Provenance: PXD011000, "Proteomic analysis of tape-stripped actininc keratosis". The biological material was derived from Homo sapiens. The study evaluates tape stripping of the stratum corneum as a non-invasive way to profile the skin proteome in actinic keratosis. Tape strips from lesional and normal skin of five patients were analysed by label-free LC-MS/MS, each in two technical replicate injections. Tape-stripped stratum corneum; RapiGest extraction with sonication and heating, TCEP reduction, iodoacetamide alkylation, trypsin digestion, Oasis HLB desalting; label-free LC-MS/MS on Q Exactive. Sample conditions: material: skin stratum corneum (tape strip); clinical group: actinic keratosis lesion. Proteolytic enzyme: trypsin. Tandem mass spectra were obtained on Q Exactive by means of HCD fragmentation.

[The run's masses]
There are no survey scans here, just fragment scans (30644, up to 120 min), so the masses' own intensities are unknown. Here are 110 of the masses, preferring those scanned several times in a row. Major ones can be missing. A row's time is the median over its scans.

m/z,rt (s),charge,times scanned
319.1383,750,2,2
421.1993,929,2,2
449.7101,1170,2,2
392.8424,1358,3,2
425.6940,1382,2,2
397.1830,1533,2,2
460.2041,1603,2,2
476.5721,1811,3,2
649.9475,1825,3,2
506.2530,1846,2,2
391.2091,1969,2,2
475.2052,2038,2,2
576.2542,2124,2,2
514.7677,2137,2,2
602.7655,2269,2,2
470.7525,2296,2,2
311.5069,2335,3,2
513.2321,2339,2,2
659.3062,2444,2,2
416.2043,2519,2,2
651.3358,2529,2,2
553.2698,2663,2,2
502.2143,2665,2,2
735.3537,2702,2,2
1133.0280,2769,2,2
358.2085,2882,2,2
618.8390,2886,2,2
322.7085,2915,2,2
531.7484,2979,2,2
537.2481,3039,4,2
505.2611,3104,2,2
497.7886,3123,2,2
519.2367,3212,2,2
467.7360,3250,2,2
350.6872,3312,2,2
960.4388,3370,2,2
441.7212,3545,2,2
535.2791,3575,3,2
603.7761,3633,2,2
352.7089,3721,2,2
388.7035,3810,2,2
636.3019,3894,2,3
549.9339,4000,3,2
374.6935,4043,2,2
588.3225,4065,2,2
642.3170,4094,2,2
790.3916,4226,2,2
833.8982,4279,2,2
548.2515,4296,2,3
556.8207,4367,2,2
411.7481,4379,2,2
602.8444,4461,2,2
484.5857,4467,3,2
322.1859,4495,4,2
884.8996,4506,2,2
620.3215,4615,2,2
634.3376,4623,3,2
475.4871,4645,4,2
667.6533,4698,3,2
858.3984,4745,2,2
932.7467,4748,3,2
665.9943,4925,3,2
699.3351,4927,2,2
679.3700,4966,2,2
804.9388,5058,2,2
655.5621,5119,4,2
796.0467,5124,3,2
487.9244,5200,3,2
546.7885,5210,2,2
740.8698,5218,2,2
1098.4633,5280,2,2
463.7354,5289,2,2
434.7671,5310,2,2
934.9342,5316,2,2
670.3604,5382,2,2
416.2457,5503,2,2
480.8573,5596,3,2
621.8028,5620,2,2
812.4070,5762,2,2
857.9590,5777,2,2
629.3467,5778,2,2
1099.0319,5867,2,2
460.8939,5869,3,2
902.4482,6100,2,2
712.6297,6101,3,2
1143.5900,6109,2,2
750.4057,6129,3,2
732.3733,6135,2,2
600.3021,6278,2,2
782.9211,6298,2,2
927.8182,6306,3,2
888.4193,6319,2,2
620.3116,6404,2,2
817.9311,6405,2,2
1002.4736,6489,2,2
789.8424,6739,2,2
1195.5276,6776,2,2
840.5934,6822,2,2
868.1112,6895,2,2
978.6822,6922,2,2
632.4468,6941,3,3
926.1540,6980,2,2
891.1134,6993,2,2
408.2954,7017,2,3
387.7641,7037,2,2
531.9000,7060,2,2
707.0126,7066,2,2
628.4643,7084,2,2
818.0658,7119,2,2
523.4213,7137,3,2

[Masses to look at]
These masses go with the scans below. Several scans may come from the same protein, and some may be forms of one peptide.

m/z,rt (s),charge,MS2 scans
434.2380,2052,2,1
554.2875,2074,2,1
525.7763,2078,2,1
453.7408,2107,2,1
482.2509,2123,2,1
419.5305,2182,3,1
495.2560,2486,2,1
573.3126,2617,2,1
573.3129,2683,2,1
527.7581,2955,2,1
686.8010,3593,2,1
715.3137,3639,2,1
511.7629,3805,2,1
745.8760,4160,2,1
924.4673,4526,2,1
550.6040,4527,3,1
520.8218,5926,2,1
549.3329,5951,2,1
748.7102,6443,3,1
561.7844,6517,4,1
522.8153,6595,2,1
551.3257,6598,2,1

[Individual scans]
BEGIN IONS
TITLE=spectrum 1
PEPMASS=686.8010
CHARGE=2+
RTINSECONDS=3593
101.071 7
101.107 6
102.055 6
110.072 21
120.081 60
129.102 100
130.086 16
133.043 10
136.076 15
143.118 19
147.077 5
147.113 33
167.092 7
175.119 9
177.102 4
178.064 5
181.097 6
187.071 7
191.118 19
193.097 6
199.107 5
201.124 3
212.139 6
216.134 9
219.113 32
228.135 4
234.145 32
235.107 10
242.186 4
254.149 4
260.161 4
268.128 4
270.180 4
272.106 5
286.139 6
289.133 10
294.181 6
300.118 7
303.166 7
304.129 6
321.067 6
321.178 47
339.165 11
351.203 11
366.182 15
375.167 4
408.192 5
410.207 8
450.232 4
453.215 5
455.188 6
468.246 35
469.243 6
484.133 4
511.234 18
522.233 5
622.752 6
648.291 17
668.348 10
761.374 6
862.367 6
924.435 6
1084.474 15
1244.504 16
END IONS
Suggested sequence: KC(+57.02)C(+57.02)YLHC(+57.02)GFK (confidence 99%)
Explained peaks: 101.11 (a1), 110.07 (imm(H)), 120.08 (imm(F)), 129.10 (y1-H2O), 130.09 (y1-NH3), 133.04 (imm(C(cam))), 136.08 (imm(Y)), 147.11 (y1), 272.11 (b2-NH3), 289.13 (b2), 294.18 (y2), 351.20 (y3), 484.13 (internal-C(+57.02)C(+57.02)Y), 511.23 (y4), 622.75 (y9++), 648.29 (y5), 761.37 (y6), 862.37 (b6), 924.44 (y7), 1084.47 (y8), 1244.50 (y9)

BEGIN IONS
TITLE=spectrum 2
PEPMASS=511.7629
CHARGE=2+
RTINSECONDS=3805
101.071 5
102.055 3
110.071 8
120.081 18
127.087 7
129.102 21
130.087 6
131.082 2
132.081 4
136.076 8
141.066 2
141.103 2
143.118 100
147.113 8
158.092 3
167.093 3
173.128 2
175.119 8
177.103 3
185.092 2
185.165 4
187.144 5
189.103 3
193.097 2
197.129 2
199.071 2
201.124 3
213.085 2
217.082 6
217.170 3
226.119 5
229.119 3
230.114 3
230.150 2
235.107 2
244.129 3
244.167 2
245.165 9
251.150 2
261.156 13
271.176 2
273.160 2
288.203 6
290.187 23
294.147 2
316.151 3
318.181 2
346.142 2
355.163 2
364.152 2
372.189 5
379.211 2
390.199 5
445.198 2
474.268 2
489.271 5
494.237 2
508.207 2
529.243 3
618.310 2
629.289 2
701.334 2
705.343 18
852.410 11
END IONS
Suggested sequence: (+57.02)-LFSEVENK (confidence 90%)
Explained peaks: 102.06 (imm(E)), 120.08 (imm(F)), 129.10 (y1-H2O), 130.09 (y1-NH3), 143.12 (a1), 147.11 (y1), 199.07 (internal-SE-H2O), 201.12 (internal-EV-CO), 217.08 (internal-SE), 229.12 (internal-EV), 235.11 (internal-FS), 244.13 (y2-NH3), 261.16 (y2), 290.19 (a2), 316.15 (internal-SEV), 318.18 (b2), 346.14 (internal-FSE-H2O), 364.15 (internal-FSE), 372.19 (y3-H2O), 390.20 (y3), 489.27 (y4), 618.31 (y5), 705.34 (y6), 852.41 (y7)

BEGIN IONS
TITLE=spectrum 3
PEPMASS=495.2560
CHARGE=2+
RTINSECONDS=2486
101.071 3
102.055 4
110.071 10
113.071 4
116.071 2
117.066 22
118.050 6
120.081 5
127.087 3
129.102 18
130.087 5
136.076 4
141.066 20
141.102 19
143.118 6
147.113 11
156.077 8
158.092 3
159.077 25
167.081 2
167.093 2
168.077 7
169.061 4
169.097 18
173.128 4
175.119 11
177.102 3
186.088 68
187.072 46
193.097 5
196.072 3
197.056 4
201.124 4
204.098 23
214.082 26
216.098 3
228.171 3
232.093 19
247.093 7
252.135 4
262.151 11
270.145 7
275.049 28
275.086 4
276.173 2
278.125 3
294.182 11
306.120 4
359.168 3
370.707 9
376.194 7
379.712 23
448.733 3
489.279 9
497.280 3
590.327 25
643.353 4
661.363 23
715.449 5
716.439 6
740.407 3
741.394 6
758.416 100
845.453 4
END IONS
Suggested sequence: (+57.02)-SSPATADKR (confidence 80%)
Explained peaks: 117.07 (a1), 141.10 (internal-PA-CO), 158.09 (y1-NH3), 159.08 (internal-AD-CO), 169.10 (internal-PA), 175.12 (y1), 187.07 (internal-AD), 204.10 (a2), 214.08 (b2-H2O), 232.09 (b2), 252.14 (internal-PAT-H2O), 270.15 (internal-PAT), 370.71 (y7-H2O++), 379.71 (y7++), 489.28 (y4), 590.33 (y5), 643.35 (y6-H2O), 661.36 (y6), 740.41 (y7-H2O), 741.39 (y7-NH3), 758.42 (y7), 845.45 (y8)

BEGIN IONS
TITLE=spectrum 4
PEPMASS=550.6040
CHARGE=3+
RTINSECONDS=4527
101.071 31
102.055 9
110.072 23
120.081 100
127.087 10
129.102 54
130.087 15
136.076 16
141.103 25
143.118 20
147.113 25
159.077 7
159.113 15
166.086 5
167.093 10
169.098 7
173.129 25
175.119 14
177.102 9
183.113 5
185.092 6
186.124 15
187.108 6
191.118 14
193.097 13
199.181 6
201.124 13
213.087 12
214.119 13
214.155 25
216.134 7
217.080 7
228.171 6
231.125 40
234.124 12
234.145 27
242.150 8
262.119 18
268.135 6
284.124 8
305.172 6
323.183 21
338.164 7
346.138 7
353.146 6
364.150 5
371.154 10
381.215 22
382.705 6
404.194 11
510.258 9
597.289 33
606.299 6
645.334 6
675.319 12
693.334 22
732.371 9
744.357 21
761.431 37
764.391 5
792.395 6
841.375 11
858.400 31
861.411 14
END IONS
Suggested sequence: (+57.02)-KHPDASVNFSEFSK (confidence 75%)
Explained peaks: 102.06 (imm(E)), 110.07 (imm(H)), 120.08 (imm(F)), 129.10 (y1-H2O), 130.09 (y1-NH3), 147.11 (y1), 159.08 (internal-AS), 159.11 (internal-SV-CO), 169.10 (internal-SV-H2O), 185.09 (internal-PD-CO), 186.12 (b1), 187.11 (internal-SV), 213.09 (internal-PD), 214.12 (internal-VN), 216.13 (y2-H2O), 234.12 (internal-NF-CO), 234.15 (y2), 262.12 (internal-NF), 268.14 (b4++), 284.12 (internal-PDA), 305.17 (b2-H2O), 323.18 (b2), 338.16 (b6-H2O++), 346.14 (internal-FSE-H2O), 364.15 (internal-FSE), 371.15 (internal-PDAS), 381.22 (y3), 510.26 (y4), 597.29 (y5), 606.30 (b5), 675.32 (b6-H2O), 693.33 (b6), 744.36 (y6), 792.40 (b7), 841.38 (y7-NH3), 858.40 (y7)

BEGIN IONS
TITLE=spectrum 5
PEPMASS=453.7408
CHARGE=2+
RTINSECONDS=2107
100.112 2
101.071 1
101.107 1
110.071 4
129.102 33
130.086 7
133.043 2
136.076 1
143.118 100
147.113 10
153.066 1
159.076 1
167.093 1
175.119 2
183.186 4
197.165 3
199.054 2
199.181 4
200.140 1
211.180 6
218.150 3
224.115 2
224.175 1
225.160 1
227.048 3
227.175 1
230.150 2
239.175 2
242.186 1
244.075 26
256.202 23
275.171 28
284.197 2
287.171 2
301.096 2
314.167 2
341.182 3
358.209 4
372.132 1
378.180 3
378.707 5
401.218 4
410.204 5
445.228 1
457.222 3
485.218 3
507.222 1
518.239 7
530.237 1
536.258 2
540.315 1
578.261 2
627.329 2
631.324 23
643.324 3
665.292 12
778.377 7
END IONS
Suggested sequence: KLSAEC(+57.02)AK (confidence 90%)
Explained peaks: 101.11 (a1), 129.10 (y1-H2O), 130.09 (y1-NH3), 133.04 (imm(C(cam))), 147.11 (y1), 200.14 (y2-H2O), 218.15 (y2), 224.18 (b2-H2O), 225.16 (b2-NH3), 242.19 (b2), 378.18 (y3), 445.23 (p-NH3++), 507.22 (y4), 578.26 (y5), 665.29 (y6), 778.38 (y7)

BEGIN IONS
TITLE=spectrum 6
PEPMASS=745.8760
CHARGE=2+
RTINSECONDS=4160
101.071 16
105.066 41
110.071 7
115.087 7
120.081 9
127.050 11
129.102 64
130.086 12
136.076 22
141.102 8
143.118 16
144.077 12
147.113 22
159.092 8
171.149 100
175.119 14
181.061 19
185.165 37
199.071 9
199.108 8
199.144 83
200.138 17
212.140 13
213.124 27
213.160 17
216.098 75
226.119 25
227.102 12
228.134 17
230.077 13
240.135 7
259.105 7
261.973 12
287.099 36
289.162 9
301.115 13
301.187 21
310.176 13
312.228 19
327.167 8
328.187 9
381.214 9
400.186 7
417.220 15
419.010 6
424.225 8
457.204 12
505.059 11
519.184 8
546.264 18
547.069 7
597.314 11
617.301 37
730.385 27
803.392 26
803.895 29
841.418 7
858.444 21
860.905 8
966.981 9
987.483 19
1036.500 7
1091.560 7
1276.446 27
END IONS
Suggested sequence: (+57.02)-NDLGWYQQKPGK (confidence 30%); alternatively ND(+57.02)LGWYQQKPGK (confidence 5%)
Explained peaks for the first candidate: 101.07 (imm(Q)), 129.10 (y1-H2O), 130.09 (y1-NH3), 136.08 (imm(Y)), 144.08 (a1), 147.11 (y1), 159.09 (imm(W)), 259.11 (a2), 287.10 (b2), 301.19 (y3), 400.19 (b3), 457.20 (b4), 1091.56 (y9)

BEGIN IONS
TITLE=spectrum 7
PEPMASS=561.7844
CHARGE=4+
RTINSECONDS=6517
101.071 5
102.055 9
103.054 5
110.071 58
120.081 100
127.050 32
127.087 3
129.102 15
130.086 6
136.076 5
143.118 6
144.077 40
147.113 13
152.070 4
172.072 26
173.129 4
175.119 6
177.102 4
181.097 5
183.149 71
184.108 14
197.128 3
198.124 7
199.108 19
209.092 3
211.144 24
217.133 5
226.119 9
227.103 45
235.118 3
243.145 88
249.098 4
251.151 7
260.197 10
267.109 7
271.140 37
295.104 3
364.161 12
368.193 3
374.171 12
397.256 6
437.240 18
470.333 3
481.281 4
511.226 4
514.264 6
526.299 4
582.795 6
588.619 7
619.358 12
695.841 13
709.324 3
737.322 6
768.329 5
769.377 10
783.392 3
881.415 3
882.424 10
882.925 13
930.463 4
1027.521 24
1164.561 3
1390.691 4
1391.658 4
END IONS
Suggested sequence: (+57.02)-NVPLPEFPEHPFQEEHLK (confidence 85%)
Explained peaks: 101.07 (imm(Q)), 102.06 (imm(E)), 110.07 (imm(H)), 120.08 (imm(F)), 129.10 (y1-H2O), 130.09 (y1-NH3), 144.08 (a1), 147.11 (y1), 172.07 (b1), 183.15 (internal-PL-CO), 197.13 (internal-VP), 199.11 (internal-PE-CO), 209.09 (internal-PE-H2O), 211.14 (internal-PL), 227.10 (internal-PE), 235.12 (internal-HP), 243.15 (a2), 249.10 (internal-EH-H2O), 251.15 (internal-HL), 260.20 (y2), 267.11 (internal-EH), 271.14 (b2), 364.16 (internal-PEH), 368.19 (b3), 374.17 (internal-PEF), 397.26 (y3), 437.24 (internal-PLPE), 481.28 (b4), 514.26 (y8++), 526.30 (y4), 582.80 (y9++), 588.62 (y14+++), 695.84 (y11++), 737.32 (internal-PEFPEH), 768.33 (internal-PFQEEH), 769.38 (y12++), 882.42 (y14++), 882.93 (y14++ iso1), 930.46 (y7), 1027.52 (y8)

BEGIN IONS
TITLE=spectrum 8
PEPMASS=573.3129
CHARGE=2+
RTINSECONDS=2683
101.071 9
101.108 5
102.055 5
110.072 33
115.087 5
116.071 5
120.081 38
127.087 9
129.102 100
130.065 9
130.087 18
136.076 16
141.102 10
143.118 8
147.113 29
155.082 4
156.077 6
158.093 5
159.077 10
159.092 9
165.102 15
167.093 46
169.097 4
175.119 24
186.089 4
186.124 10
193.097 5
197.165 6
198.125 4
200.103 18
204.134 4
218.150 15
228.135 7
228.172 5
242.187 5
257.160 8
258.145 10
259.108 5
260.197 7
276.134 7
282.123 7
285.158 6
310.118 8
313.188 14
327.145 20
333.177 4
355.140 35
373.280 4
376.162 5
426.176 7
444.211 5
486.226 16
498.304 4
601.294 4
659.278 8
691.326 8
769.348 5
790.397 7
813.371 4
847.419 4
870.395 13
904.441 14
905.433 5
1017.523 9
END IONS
Suggested sequence: KLNVTEQE(+57.02)K (confidence 35%)
Explained peaks: 101.07 (imm(Q)), 101.11 (a1), 102.06 (imm(E)), 129.10 (y1-H2O), 130.09 (y1-NH3), 147.11 (y1), 242.19 (b2), 333.18 (y2), 444.21 (y3-NH3), 691.33 (y5), 790.40 (y6), 904.44 (y7), 1017.52 (y8)

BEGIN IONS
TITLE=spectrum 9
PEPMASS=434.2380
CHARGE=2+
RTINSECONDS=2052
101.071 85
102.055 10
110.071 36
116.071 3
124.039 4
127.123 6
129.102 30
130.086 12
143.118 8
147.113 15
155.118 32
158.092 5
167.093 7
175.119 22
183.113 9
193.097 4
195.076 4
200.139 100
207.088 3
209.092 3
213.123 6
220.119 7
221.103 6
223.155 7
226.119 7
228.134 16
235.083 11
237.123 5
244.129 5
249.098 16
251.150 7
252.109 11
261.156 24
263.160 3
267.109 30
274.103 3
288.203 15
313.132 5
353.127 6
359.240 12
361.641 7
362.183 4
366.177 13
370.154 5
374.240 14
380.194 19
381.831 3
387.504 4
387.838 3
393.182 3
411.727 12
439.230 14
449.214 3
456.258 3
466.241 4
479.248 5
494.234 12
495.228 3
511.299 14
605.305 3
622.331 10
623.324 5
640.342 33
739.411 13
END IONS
Suggested sequence: (+57.02)-AVEHINK (confidence 85%)
Explained peaks: 101.07 (a1), 102.06 (imm(E)), 110.07 (imm(H)), 129.10 (y1-H2O), 130.09 (y1-NH3), 147.11 (y1), 200.14 (a2), 223.16 (internal-HI-CO), 228.13 (b2), 244.13 (y2-NH3), 249.10 (internal-EH-H2O), 251.15 (internal-HI), 261.16 (y2), 267.11 (internal-EH), 362.18 (internal-EHI-H2O), 366.18 (internal-VEH), 374.24 (y3), 380.19 (internal-EHI), 466.24 (a4), 494.23 (b4), 511.30 (y4), 622.33 (y5-H2O), 640.34 (y5), 739.41 (y6)

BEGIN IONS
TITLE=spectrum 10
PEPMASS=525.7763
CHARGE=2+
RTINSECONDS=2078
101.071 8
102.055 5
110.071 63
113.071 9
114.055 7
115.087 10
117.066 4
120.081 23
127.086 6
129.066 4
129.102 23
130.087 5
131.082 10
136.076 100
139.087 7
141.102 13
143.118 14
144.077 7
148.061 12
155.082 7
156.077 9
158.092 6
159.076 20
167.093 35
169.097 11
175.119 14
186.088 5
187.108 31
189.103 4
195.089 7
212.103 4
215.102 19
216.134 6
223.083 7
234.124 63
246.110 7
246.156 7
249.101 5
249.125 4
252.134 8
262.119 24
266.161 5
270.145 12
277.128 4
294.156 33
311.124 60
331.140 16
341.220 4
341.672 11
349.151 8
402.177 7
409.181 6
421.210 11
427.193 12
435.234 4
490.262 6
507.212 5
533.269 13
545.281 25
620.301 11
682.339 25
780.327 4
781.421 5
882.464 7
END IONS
Suggested sequence: APTVHGGAGGAR (confidence 99%)
Explained peaks: 110.07 (imm(H)), 141.10 (a2), 158.09 (y1-NH3), 169.10 (b2), 175.12 (y1), 186.09 (internal-GGA), 246.16 (y2), 252.13 (b3-H2O), 270.15 (b3), 294.16 (internal-VHG), 341.67 (y8++), 435.23 (internal-PTVH), 490.26 (y11++), 545.28 (y7), 682.34 (y8), 882.46 (y10)

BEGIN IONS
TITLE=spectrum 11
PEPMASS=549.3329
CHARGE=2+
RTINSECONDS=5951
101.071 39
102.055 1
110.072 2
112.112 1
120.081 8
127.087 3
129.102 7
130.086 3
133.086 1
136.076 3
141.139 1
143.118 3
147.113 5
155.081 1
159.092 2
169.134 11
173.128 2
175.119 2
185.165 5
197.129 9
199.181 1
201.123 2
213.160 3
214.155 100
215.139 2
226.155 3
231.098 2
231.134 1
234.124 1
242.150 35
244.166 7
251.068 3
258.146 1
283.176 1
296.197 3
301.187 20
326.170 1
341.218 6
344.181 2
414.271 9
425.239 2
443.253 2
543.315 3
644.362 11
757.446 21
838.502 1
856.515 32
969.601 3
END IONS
Suggested sequence: (+57.02)-ALVLTEIGPK (confidence 85%)
Explained peaks: 101.07 (a1), 102.06 (imm(E)), 127.09 (internal-GP-CO), 129.10 (y1-H2O), 130.09 (y1-NH3), 147.11 (y1), 155.08 (internal-GP), 185.17 (internal-LV-CO), 197.13 (internal-LT-H2O), 213.16 (internal-LV), 214.16 (a2), 215.14 (internal-LT), 226.16 (y2-H2O), 231.10 (internal-TE), 242.15 (b2), 244.17 (y2), 283.18 (y3-H2O), 301.19 (y3), 326.17 (internal-LTE-H2O), 341.22 (b3), 344.18 (internal-LTE), 414.27 (y4), 443.25 (internal-VLTE), 543.32 (y5), 644.36 (y6), 757.45 (y7), 838.50 (y8-H2O), 856.52 (y8), 969.60 (y9)

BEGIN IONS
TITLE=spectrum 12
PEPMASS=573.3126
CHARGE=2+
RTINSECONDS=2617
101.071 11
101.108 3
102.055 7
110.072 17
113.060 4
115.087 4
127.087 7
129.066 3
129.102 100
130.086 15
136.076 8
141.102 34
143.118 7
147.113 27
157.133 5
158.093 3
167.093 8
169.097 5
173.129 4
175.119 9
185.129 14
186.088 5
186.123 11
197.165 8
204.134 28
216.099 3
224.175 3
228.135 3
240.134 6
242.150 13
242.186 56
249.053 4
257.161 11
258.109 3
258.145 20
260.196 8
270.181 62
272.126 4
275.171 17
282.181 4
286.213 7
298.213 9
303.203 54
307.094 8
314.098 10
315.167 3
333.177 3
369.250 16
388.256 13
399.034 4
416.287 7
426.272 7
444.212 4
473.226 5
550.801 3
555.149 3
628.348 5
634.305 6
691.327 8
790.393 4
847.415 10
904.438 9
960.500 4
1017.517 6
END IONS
Suggested sequence: KLNVTEQE(+57.02)K (confidence 75%)
Explained peaks: 101.07 (imm(Q)), 101.11 (a1), 102.06 (imm(E)), 129.10 (y1-H2O), 130.09 (y1-NH3), 147.11 (y1), 224.18 (b2-H2O), 242.19 (b2), 315.17 (y2-H2O), 333.18 (y2), 444.21 (y3-NH3), 691.33 (y5), 790.39 (y6), 904.44 (y7), 1017.52 (y8)

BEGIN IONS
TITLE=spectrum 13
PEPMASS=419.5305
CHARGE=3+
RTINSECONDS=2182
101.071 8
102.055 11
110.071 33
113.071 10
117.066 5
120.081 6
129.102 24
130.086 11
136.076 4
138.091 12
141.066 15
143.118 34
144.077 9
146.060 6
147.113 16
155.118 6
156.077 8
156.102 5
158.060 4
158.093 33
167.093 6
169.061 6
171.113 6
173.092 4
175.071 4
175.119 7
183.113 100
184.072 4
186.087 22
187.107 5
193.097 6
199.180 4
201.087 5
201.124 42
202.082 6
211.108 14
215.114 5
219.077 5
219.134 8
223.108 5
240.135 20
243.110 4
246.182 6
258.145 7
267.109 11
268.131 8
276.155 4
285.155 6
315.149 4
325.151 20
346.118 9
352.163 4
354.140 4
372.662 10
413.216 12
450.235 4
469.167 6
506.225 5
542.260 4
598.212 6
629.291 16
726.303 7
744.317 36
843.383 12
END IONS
Suggested sequence: EVNAVDSEHEK (confidence 99%)
Explained peaks: 102.06 (a1), 110.07 (imm(H)), 129.10 (y1-H2O), 130.09 (y1-NH3), 147.11 (y1), 201.12 (a2), 211.11 (b2-H2O), 258.15 (y2-H2O), 276.16 (y2), 285.16 (internal-VNA), 315.15 (y5++), 325.15 (b3-H2O), 354.14 (internal-SEH), 372.66 (y6++), 413.22 (y3), 469.17 (internal-DSEH), 506.23 (y9-NH3++), 542.26 (y4), 629.29 (y5), 726.30 (y6-H2O), 744.32 (y6), 843.38 (y7)

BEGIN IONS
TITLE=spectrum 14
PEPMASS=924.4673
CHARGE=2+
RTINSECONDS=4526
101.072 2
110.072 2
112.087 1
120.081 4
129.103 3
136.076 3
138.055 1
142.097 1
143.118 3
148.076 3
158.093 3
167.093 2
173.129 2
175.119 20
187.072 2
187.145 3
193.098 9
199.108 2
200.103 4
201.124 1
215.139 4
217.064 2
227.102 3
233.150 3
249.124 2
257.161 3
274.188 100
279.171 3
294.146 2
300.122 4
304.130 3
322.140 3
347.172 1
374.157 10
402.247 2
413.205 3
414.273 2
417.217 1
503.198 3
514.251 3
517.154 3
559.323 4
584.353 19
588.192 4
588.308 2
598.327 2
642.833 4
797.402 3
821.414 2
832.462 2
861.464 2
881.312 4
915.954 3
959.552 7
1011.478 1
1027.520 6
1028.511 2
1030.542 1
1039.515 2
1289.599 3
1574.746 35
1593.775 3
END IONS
Suggested sequence: (+57.02)-YTLETRPNQEGIDVR (confidence 35%)
Explained peaks: 101.07 (imm(Q)), 112.09 (imm(R-NH3)), 136.08 (imm(Y)), 158.09 (y1-NH3), 175.12 (y1), 187.07 (internal-EG), 187.15 (internal-TL-CO), 193.10 (a1), 215.14 (internal-TL), 257.16 (y2-NH3), 274.19 (y2), 294.15 (a2), 304.13 (b2-H2O), 322.14 (b2), 417.22 (b3-H2O), 559.32 (y5), 642.83 (y11++), 821.41 (b6), 915.95 (p-NH3++), 1027.52 (y9), 1289.60 (b10), 1574.75 (b13)

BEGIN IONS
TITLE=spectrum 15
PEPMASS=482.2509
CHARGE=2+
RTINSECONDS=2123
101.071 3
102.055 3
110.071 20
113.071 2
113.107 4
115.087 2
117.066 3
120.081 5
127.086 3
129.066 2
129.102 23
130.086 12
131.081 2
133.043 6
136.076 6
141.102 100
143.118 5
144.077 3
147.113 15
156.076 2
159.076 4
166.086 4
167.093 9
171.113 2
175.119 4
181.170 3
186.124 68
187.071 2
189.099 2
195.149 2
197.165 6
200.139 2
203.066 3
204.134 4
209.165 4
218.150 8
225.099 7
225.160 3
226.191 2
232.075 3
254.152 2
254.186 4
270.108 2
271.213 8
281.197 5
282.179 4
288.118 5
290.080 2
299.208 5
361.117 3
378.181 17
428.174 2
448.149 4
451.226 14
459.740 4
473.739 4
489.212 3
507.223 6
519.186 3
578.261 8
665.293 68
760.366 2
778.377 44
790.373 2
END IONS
Compared with scan 5, this peptide measures about 57.02 Da heavier. The peaks in common include scan 5's y1, y2, y3, y4, y5, y6 and y7. Shifted by that mass: scan 5's b2 to 299.21.
Suggested sequence: (+57.02)-KLSAEC(+57.02)AK (confidence 90%)
Explained peaks: 102.06 (imm(E)), 129.10 (y1-H2O), 130.09 (y1-NH3), 131.08 (internal-SA-CO), 133.04 (imm(C(cam))), 147.11 (y1), 159.08 (internal-SA), 186.12 (b1), 200.14 (y2-H2O), 218.15 (y2), 232.08 (internal-C(+57.02)A), 270.11 (internal-SAE-H2O), 271.21 (a2), 281.20 (b2-H2O), 282.18 (b2-NH3), 288.12 (internal-SAE), 290.08 (internal-EC(+57.02)), 299.21 (b2), 361.12 (internal-AEC(+57.02)), 378.18 (y3), 448.15 (internal-SAEC(+57.02)), 473.74 (p-NH3++), 489.21 (y4-H2O), 507.22 (y4), 578.26 (y5), 665.29 (y6), 760.37 (y7-H2O), 778.38 (y7)

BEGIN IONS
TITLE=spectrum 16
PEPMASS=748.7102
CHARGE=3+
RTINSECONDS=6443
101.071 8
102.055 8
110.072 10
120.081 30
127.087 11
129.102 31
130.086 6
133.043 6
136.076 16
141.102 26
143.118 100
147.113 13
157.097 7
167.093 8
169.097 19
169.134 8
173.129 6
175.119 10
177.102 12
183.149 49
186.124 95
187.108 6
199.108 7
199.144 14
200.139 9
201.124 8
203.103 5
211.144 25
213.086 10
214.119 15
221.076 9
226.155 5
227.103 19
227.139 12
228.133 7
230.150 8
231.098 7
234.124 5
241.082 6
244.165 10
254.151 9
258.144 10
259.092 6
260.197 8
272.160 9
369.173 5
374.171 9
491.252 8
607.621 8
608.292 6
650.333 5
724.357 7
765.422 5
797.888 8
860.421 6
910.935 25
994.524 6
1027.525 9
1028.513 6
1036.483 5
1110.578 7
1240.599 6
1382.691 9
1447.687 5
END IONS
Suggested sequence: NVPLPEFPEH(+57.02)PFQEEHLK (confidence 30%); alternatively NVPLPEFPE(+57.02)HPFQEEHLK (confidence 5%)
Explained peaks for the first candidate: 101.07 (imm(Q)), 102.06 (imm(E)), 110.07 (imm(H)), 120.08 (imm(F)), 129.10 (y1-H2O), 130.09 (y1-NH3), 147.11 (y1), 186.12 (a2), 214.12 (b2), 260.20 (y2), 374.17 (internal-PEF), 724.36 (y11++), 797.89 (y12++), 910.94 (y14++), 1027.53 (y8), 1447.69 (y11)

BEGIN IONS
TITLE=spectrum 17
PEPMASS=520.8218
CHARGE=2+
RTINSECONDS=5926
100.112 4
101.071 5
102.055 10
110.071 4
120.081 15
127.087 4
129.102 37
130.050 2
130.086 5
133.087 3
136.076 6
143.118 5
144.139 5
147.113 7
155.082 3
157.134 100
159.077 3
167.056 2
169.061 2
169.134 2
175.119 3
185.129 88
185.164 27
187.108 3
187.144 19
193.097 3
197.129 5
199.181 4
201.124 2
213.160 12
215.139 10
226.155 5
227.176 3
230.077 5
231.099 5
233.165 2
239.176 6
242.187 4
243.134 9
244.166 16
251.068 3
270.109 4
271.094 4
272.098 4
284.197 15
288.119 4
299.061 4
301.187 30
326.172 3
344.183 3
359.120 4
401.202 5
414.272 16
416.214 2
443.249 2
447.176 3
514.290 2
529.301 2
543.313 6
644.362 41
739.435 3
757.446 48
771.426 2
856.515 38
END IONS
Relative to scan 11, the neutral mass is about 57.02 Da lighter. The peaks in common include that scan's y1, y2, y3, y4, y5, y6, y7 and y8. Shifted by that mass: that scan's b2 to 185.13, b3 to 284.20.
Suggested sequence: ALVLTEIGPK (confidence 99%)
Explained peaks: 102.06 (imm(E)), 127.09 (internal-GP-CO), 129.10 (y1-H2O), 130.09 (y1-NH3), 147.11 (y1), 155.08 (internal-GP), 157.13 (a2), 185.13 (b2), 185.16 (internal-LV-CO), 187.14 (internal-LT-CO), 197.13 (internal-LT-H2O), 213.16 (internal-LV), 215.14 (internal-LT), 226.16 (y2-H2O), 231.10 (internal-TE), 243.13 (internal-EI), 244.17 (y2), 284.20 (b3), 301.19 (y3), 326.17 (internal-LTE-H2O), 344.18 (internal-LTE), 401.20 (internal-TEIG), 414.27 (y4), 443.25 (internal-VLTE), 543.31 (y5), 644.36 (y6), 739.44 (y7-H2O), 757.45 (y7), 856.52 (y8)

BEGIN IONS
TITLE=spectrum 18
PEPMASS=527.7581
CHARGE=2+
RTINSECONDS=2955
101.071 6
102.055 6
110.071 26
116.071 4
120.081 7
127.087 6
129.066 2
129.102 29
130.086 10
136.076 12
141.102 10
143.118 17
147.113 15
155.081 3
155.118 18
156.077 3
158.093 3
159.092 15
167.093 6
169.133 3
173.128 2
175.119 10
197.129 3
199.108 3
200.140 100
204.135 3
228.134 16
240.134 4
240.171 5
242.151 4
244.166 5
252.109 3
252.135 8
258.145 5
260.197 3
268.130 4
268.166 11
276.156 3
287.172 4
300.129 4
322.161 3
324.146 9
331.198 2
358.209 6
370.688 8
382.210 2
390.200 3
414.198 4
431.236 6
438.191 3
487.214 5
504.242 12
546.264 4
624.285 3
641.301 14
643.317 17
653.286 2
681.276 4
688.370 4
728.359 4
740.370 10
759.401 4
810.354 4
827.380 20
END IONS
Suggested sequence: (+57.02)-GIWHNNEK (confidence 70%)
Explained peaks: 102.06 (imm(E)), 110.07 (imm(H)), 129.10 (y1-H2O), 130.09 (y1-NH3), 147.11 (y1), 159.09 (imm(W)), 200.14 (a2), 228.13 (b2), 252.11 (internal-HN), 258.15 (y2-H2O), 276.16 (y2), 324.15 (internal-WH), 390.20 (y3), 414.20 (y6++), 438.19 (internal-WHN), 487.21 (y4-NH3), 504.24 (y4), 641.30 (y5), 810.35 (y6-NH3), 827.38 (y6)

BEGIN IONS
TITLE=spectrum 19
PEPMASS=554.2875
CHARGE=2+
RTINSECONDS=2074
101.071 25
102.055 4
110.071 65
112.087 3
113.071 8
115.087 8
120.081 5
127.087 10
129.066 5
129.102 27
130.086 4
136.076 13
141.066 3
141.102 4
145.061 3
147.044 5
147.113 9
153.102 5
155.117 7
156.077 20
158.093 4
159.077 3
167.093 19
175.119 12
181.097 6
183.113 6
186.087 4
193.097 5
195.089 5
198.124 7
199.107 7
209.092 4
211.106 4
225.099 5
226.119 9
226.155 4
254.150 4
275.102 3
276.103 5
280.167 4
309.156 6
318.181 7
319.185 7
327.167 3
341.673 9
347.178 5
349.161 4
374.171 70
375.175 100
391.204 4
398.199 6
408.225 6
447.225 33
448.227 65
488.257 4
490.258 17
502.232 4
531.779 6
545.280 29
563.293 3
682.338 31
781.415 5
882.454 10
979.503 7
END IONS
Against scan 10, this peptide measures about 57.02 Da heavier. The peaks in common include that scan's y1, y7, y8, y8++, y10 and y11++. Shifted by that mass: scan 10's b2 to 226.12, b3 to 327.17.
Suggested sequence: (+57.02)-APTVHGGAGGAR (confidence 85%)
Explained peaks: 101.07 (a1), 110.07 (imm(H)), 112.09 (imm(R-NH3)), 129.07 (b1), 158.09 (y1-NH3), 175.12 (y1), 186.09 (internal-GGA), 198.12 (a2), 226.12 (b2), 309.16 (b3-H2O), 327.17 (b3), 341.67 (y8++), 391.20 (y9++), 408.23 (b4-H2O), 488.26 (y6), 490.26 (y11++), 545.28 (y7), 563.29 (b5), 682.34 (y8), 882.45 (y10), 979.50 (y11)

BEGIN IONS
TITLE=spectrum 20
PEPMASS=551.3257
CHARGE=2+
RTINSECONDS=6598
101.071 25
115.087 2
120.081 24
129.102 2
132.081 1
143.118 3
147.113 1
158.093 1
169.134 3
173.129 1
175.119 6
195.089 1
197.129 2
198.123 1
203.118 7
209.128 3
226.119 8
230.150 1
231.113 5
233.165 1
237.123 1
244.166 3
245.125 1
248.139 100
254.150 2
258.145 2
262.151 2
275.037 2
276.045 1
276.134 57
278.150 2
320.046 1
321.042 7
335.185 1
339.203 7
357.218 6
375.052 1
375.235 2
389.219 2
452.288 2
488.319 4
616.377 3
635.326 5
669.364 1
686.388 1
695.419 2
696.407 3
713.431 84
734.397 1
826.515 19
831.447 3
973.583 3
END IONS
Suggested sequence: (+57.02)-AFIPQLLSR (confidence 85%)
Explained peaks: 101.07 (a1), 120.08 (imm(F)), 158.09 (y1-NH3), 175.12 (y1), 198.12 (internal-PQ-CO), 226.12 (internal-PQ), 245.13 (y2-NH3), 248.14 (a2), 262.15 (y2), 276.13 (b2), 339.20 (internal-IPQ), 357.22 (y6++), 375.24 (y3), 389.22 (b3), 452.29 (internal-IPQL), 488.32 (y4), 616.38 (y5), 695.42 (y6-H2O), 696.41 (y6-NH3), 713.43 (y6), 826.52 (y7), 973.58 (y8)

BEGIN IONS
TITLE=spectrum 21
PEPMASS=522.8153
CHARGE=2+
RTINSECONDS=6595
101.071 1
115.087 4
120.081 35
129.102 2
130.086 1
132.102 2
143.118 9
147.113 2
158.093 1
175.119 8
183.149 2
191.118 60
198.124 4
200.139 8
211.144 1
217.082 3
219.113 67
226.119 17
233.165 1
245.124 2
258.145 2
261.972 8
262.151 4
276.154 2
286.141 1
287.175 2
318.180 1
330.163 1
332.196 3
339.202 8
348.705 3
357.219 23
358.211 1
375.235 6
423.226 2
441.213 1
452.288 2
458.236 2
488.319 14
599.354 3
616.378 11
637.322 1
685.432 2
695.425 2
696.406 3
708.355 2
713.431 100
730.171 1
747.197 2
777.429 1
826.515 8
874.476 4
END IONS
Compared with scan 20, the neutral mass is about 57.02 Da lighter. Shared peaks include scan 20's y1, y2, y3, y4, y5, y6, y6++ and y7. Moved by the same mass: scan 20's b2 to 219.11, b3 to 332.20.
Suggested sequence: AFIPQLLSR (confidence 99%)
Explained peaks: 101.07 (imm(Q)), 120.08 (imm(F)), 158.09 (y1-NH3), 175.12 (y1), 183.15 (internal-IP-CO), 191.12 (a2), 198.12 (internal-PQ-CO), 211.14 (internal-IP), 219.11 (b2), 226.12 (internal-PQ), 245.12 (y2-NH3), 262.15 (y2), 332.20 (b3), 339.20 (internal-IPQ), 348.71 (y6-NH3++), 357.22 (y6++), 358.21 (y3-NH3), 375.24 (y3), 452.29 (internal-IPQL), 488.32 (y4), 599.35 (y5-NH3), 616.38 (y5), 695.43 (y6-H2O), 696.41 (y6-NH3), 713.43 (y6), 826.52 (y7)

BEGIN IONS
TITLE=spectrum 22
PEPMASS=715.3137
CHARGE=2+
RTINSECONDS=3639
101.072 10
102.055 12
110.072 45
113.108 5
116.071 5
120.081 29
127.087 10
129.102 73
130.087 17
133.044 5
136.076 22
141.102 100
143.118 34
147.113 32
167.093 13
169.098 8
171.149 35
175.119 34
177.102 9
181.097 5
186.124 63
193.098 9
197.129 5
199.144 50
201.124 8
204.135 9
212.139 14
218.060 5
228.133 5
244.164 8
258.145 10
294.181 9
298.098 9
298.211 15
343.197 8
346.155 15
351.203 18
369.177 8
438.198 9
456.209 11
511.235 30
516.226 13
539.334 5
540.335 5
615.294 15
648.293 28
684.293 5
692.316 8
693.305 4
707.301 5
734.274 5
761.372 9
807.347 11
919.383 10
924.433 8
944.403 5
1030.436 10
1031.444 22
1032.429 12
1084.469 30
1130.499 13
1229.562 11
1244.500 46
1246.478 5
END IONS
Relative to scan 1, the neutral mass is about 57.03 Da heavier. Shared peaks include scan 1's y2, y3, y4, y5, y6, y7, y8 and y9. Shifted by that mass: scan 1's b2 to 346.16, b6 to 919.38.
Suggested sequence: (+57.02)-KC(+57.02)C(+57.02)YLHC(+57.02)GFK (confidence 85%); alternatively K(+57.02)C(+57.02)C(+57.02)YLHC(+57.02)GFK (confidence 5%)
Explained peaks for the first candidate: 110.07 (imm(H)), 120.08 (imm(F)), 129.10 (y1-H2O), 130.09 (y1-NH3), 133.04 (imm(C(cam))), 136.08 (imm(Y)), 147.11 (y1), 186.12 (b1), 294.18 (y2), 346.16 (b2), 351.20 (y3), 511.24 (y4), 648.29 (y5), 761.37 (y6), 919.38 (b6), 924.43 (y7), 1084.47 (y8), 1244.50 (y9)

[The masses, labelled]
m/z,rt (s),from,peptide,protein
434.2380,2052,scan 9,(+57.02)-AVEHINK,ENO1
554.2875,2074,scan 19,(+57.02)-APTVHGGAGGAR,KRT23 (or a close relative)
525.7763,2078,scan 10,APTVHGGAGGAR,KRT23 (or a close relative)
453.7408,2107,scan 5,KLSAEC(+57.02)AK,IDE
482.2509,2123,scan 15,(+57.02)-KLSAEC(+57.02)AK,IDE
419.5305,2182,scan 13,EVNAVDSEHEK,IDE
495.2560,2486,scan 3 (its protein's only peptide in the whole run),(+57.02)-SSPATADKR (uncertain),"SHROOM3, if the peptide is right (rests on one peptide)"
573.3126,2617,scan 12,KLNVTEQE(+57.02)K (uncertain),"ENO1, if the peptide is right"
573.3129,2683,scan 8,KLNVTEQE(+57.02)K (only a guess),"ENO1, if the peptide is right"
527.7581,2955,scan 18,(+57.02)-GIWHNNEK (uncertain),"CKMT1A, if the peptide is right"
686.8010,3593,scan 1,KC(+57.02)C(+57.02)YLHC(+57.02)GFK,WFDC12
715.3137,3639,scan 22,(+57.02)-KC(+57.02)C(+57.02)YLHC(+57.02)GFK (site uncertain),WFDC12
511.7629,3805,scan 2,(+57.02)-LFSEVENK,IDE
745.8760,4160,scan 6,(+57.02)-NDLGWYQQKPGK (only a guess),"IGKV1-6 (or a close relative), if the peptide is right"
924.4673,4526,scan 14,(+57.02)-YTLETRPNQEGIDVR (only a guess),"IDE, if the peptide is right"
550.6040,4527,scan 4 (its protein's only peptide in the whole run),(+57.02)-KHPDASVNFSEFSK (uncertain),"HMGB1, if the peptide is right (rests on one peptide)"
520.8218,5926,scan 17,ALVLTEIGPK,IMPA2
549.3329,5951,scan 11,(+57.02)-ALVLTEIGPK,IMPA2
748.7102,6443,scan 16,NVPLPEFPEH(+57.02)PFQEEHLK (only a guess),"IDE, if the peptide is right"
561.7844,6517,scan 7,(+57.02)-NVPLPEFPEHPFQEEHLK,IDE
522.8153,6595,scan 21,AFIPQLLSR,IDE
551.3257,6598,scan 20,(+57.02)-AFIPQLLSR,IDE

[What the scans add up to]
- Scans 2, 5, 7, 13, 15, 20 and 21: 5 peptides of Insulin-degrading enzyme (IDE, P14735). These scans cover residues 182-192, 274-299, 714-722 and 899-906 of its 1019 residues. Scans 14 and 16 may belong here too.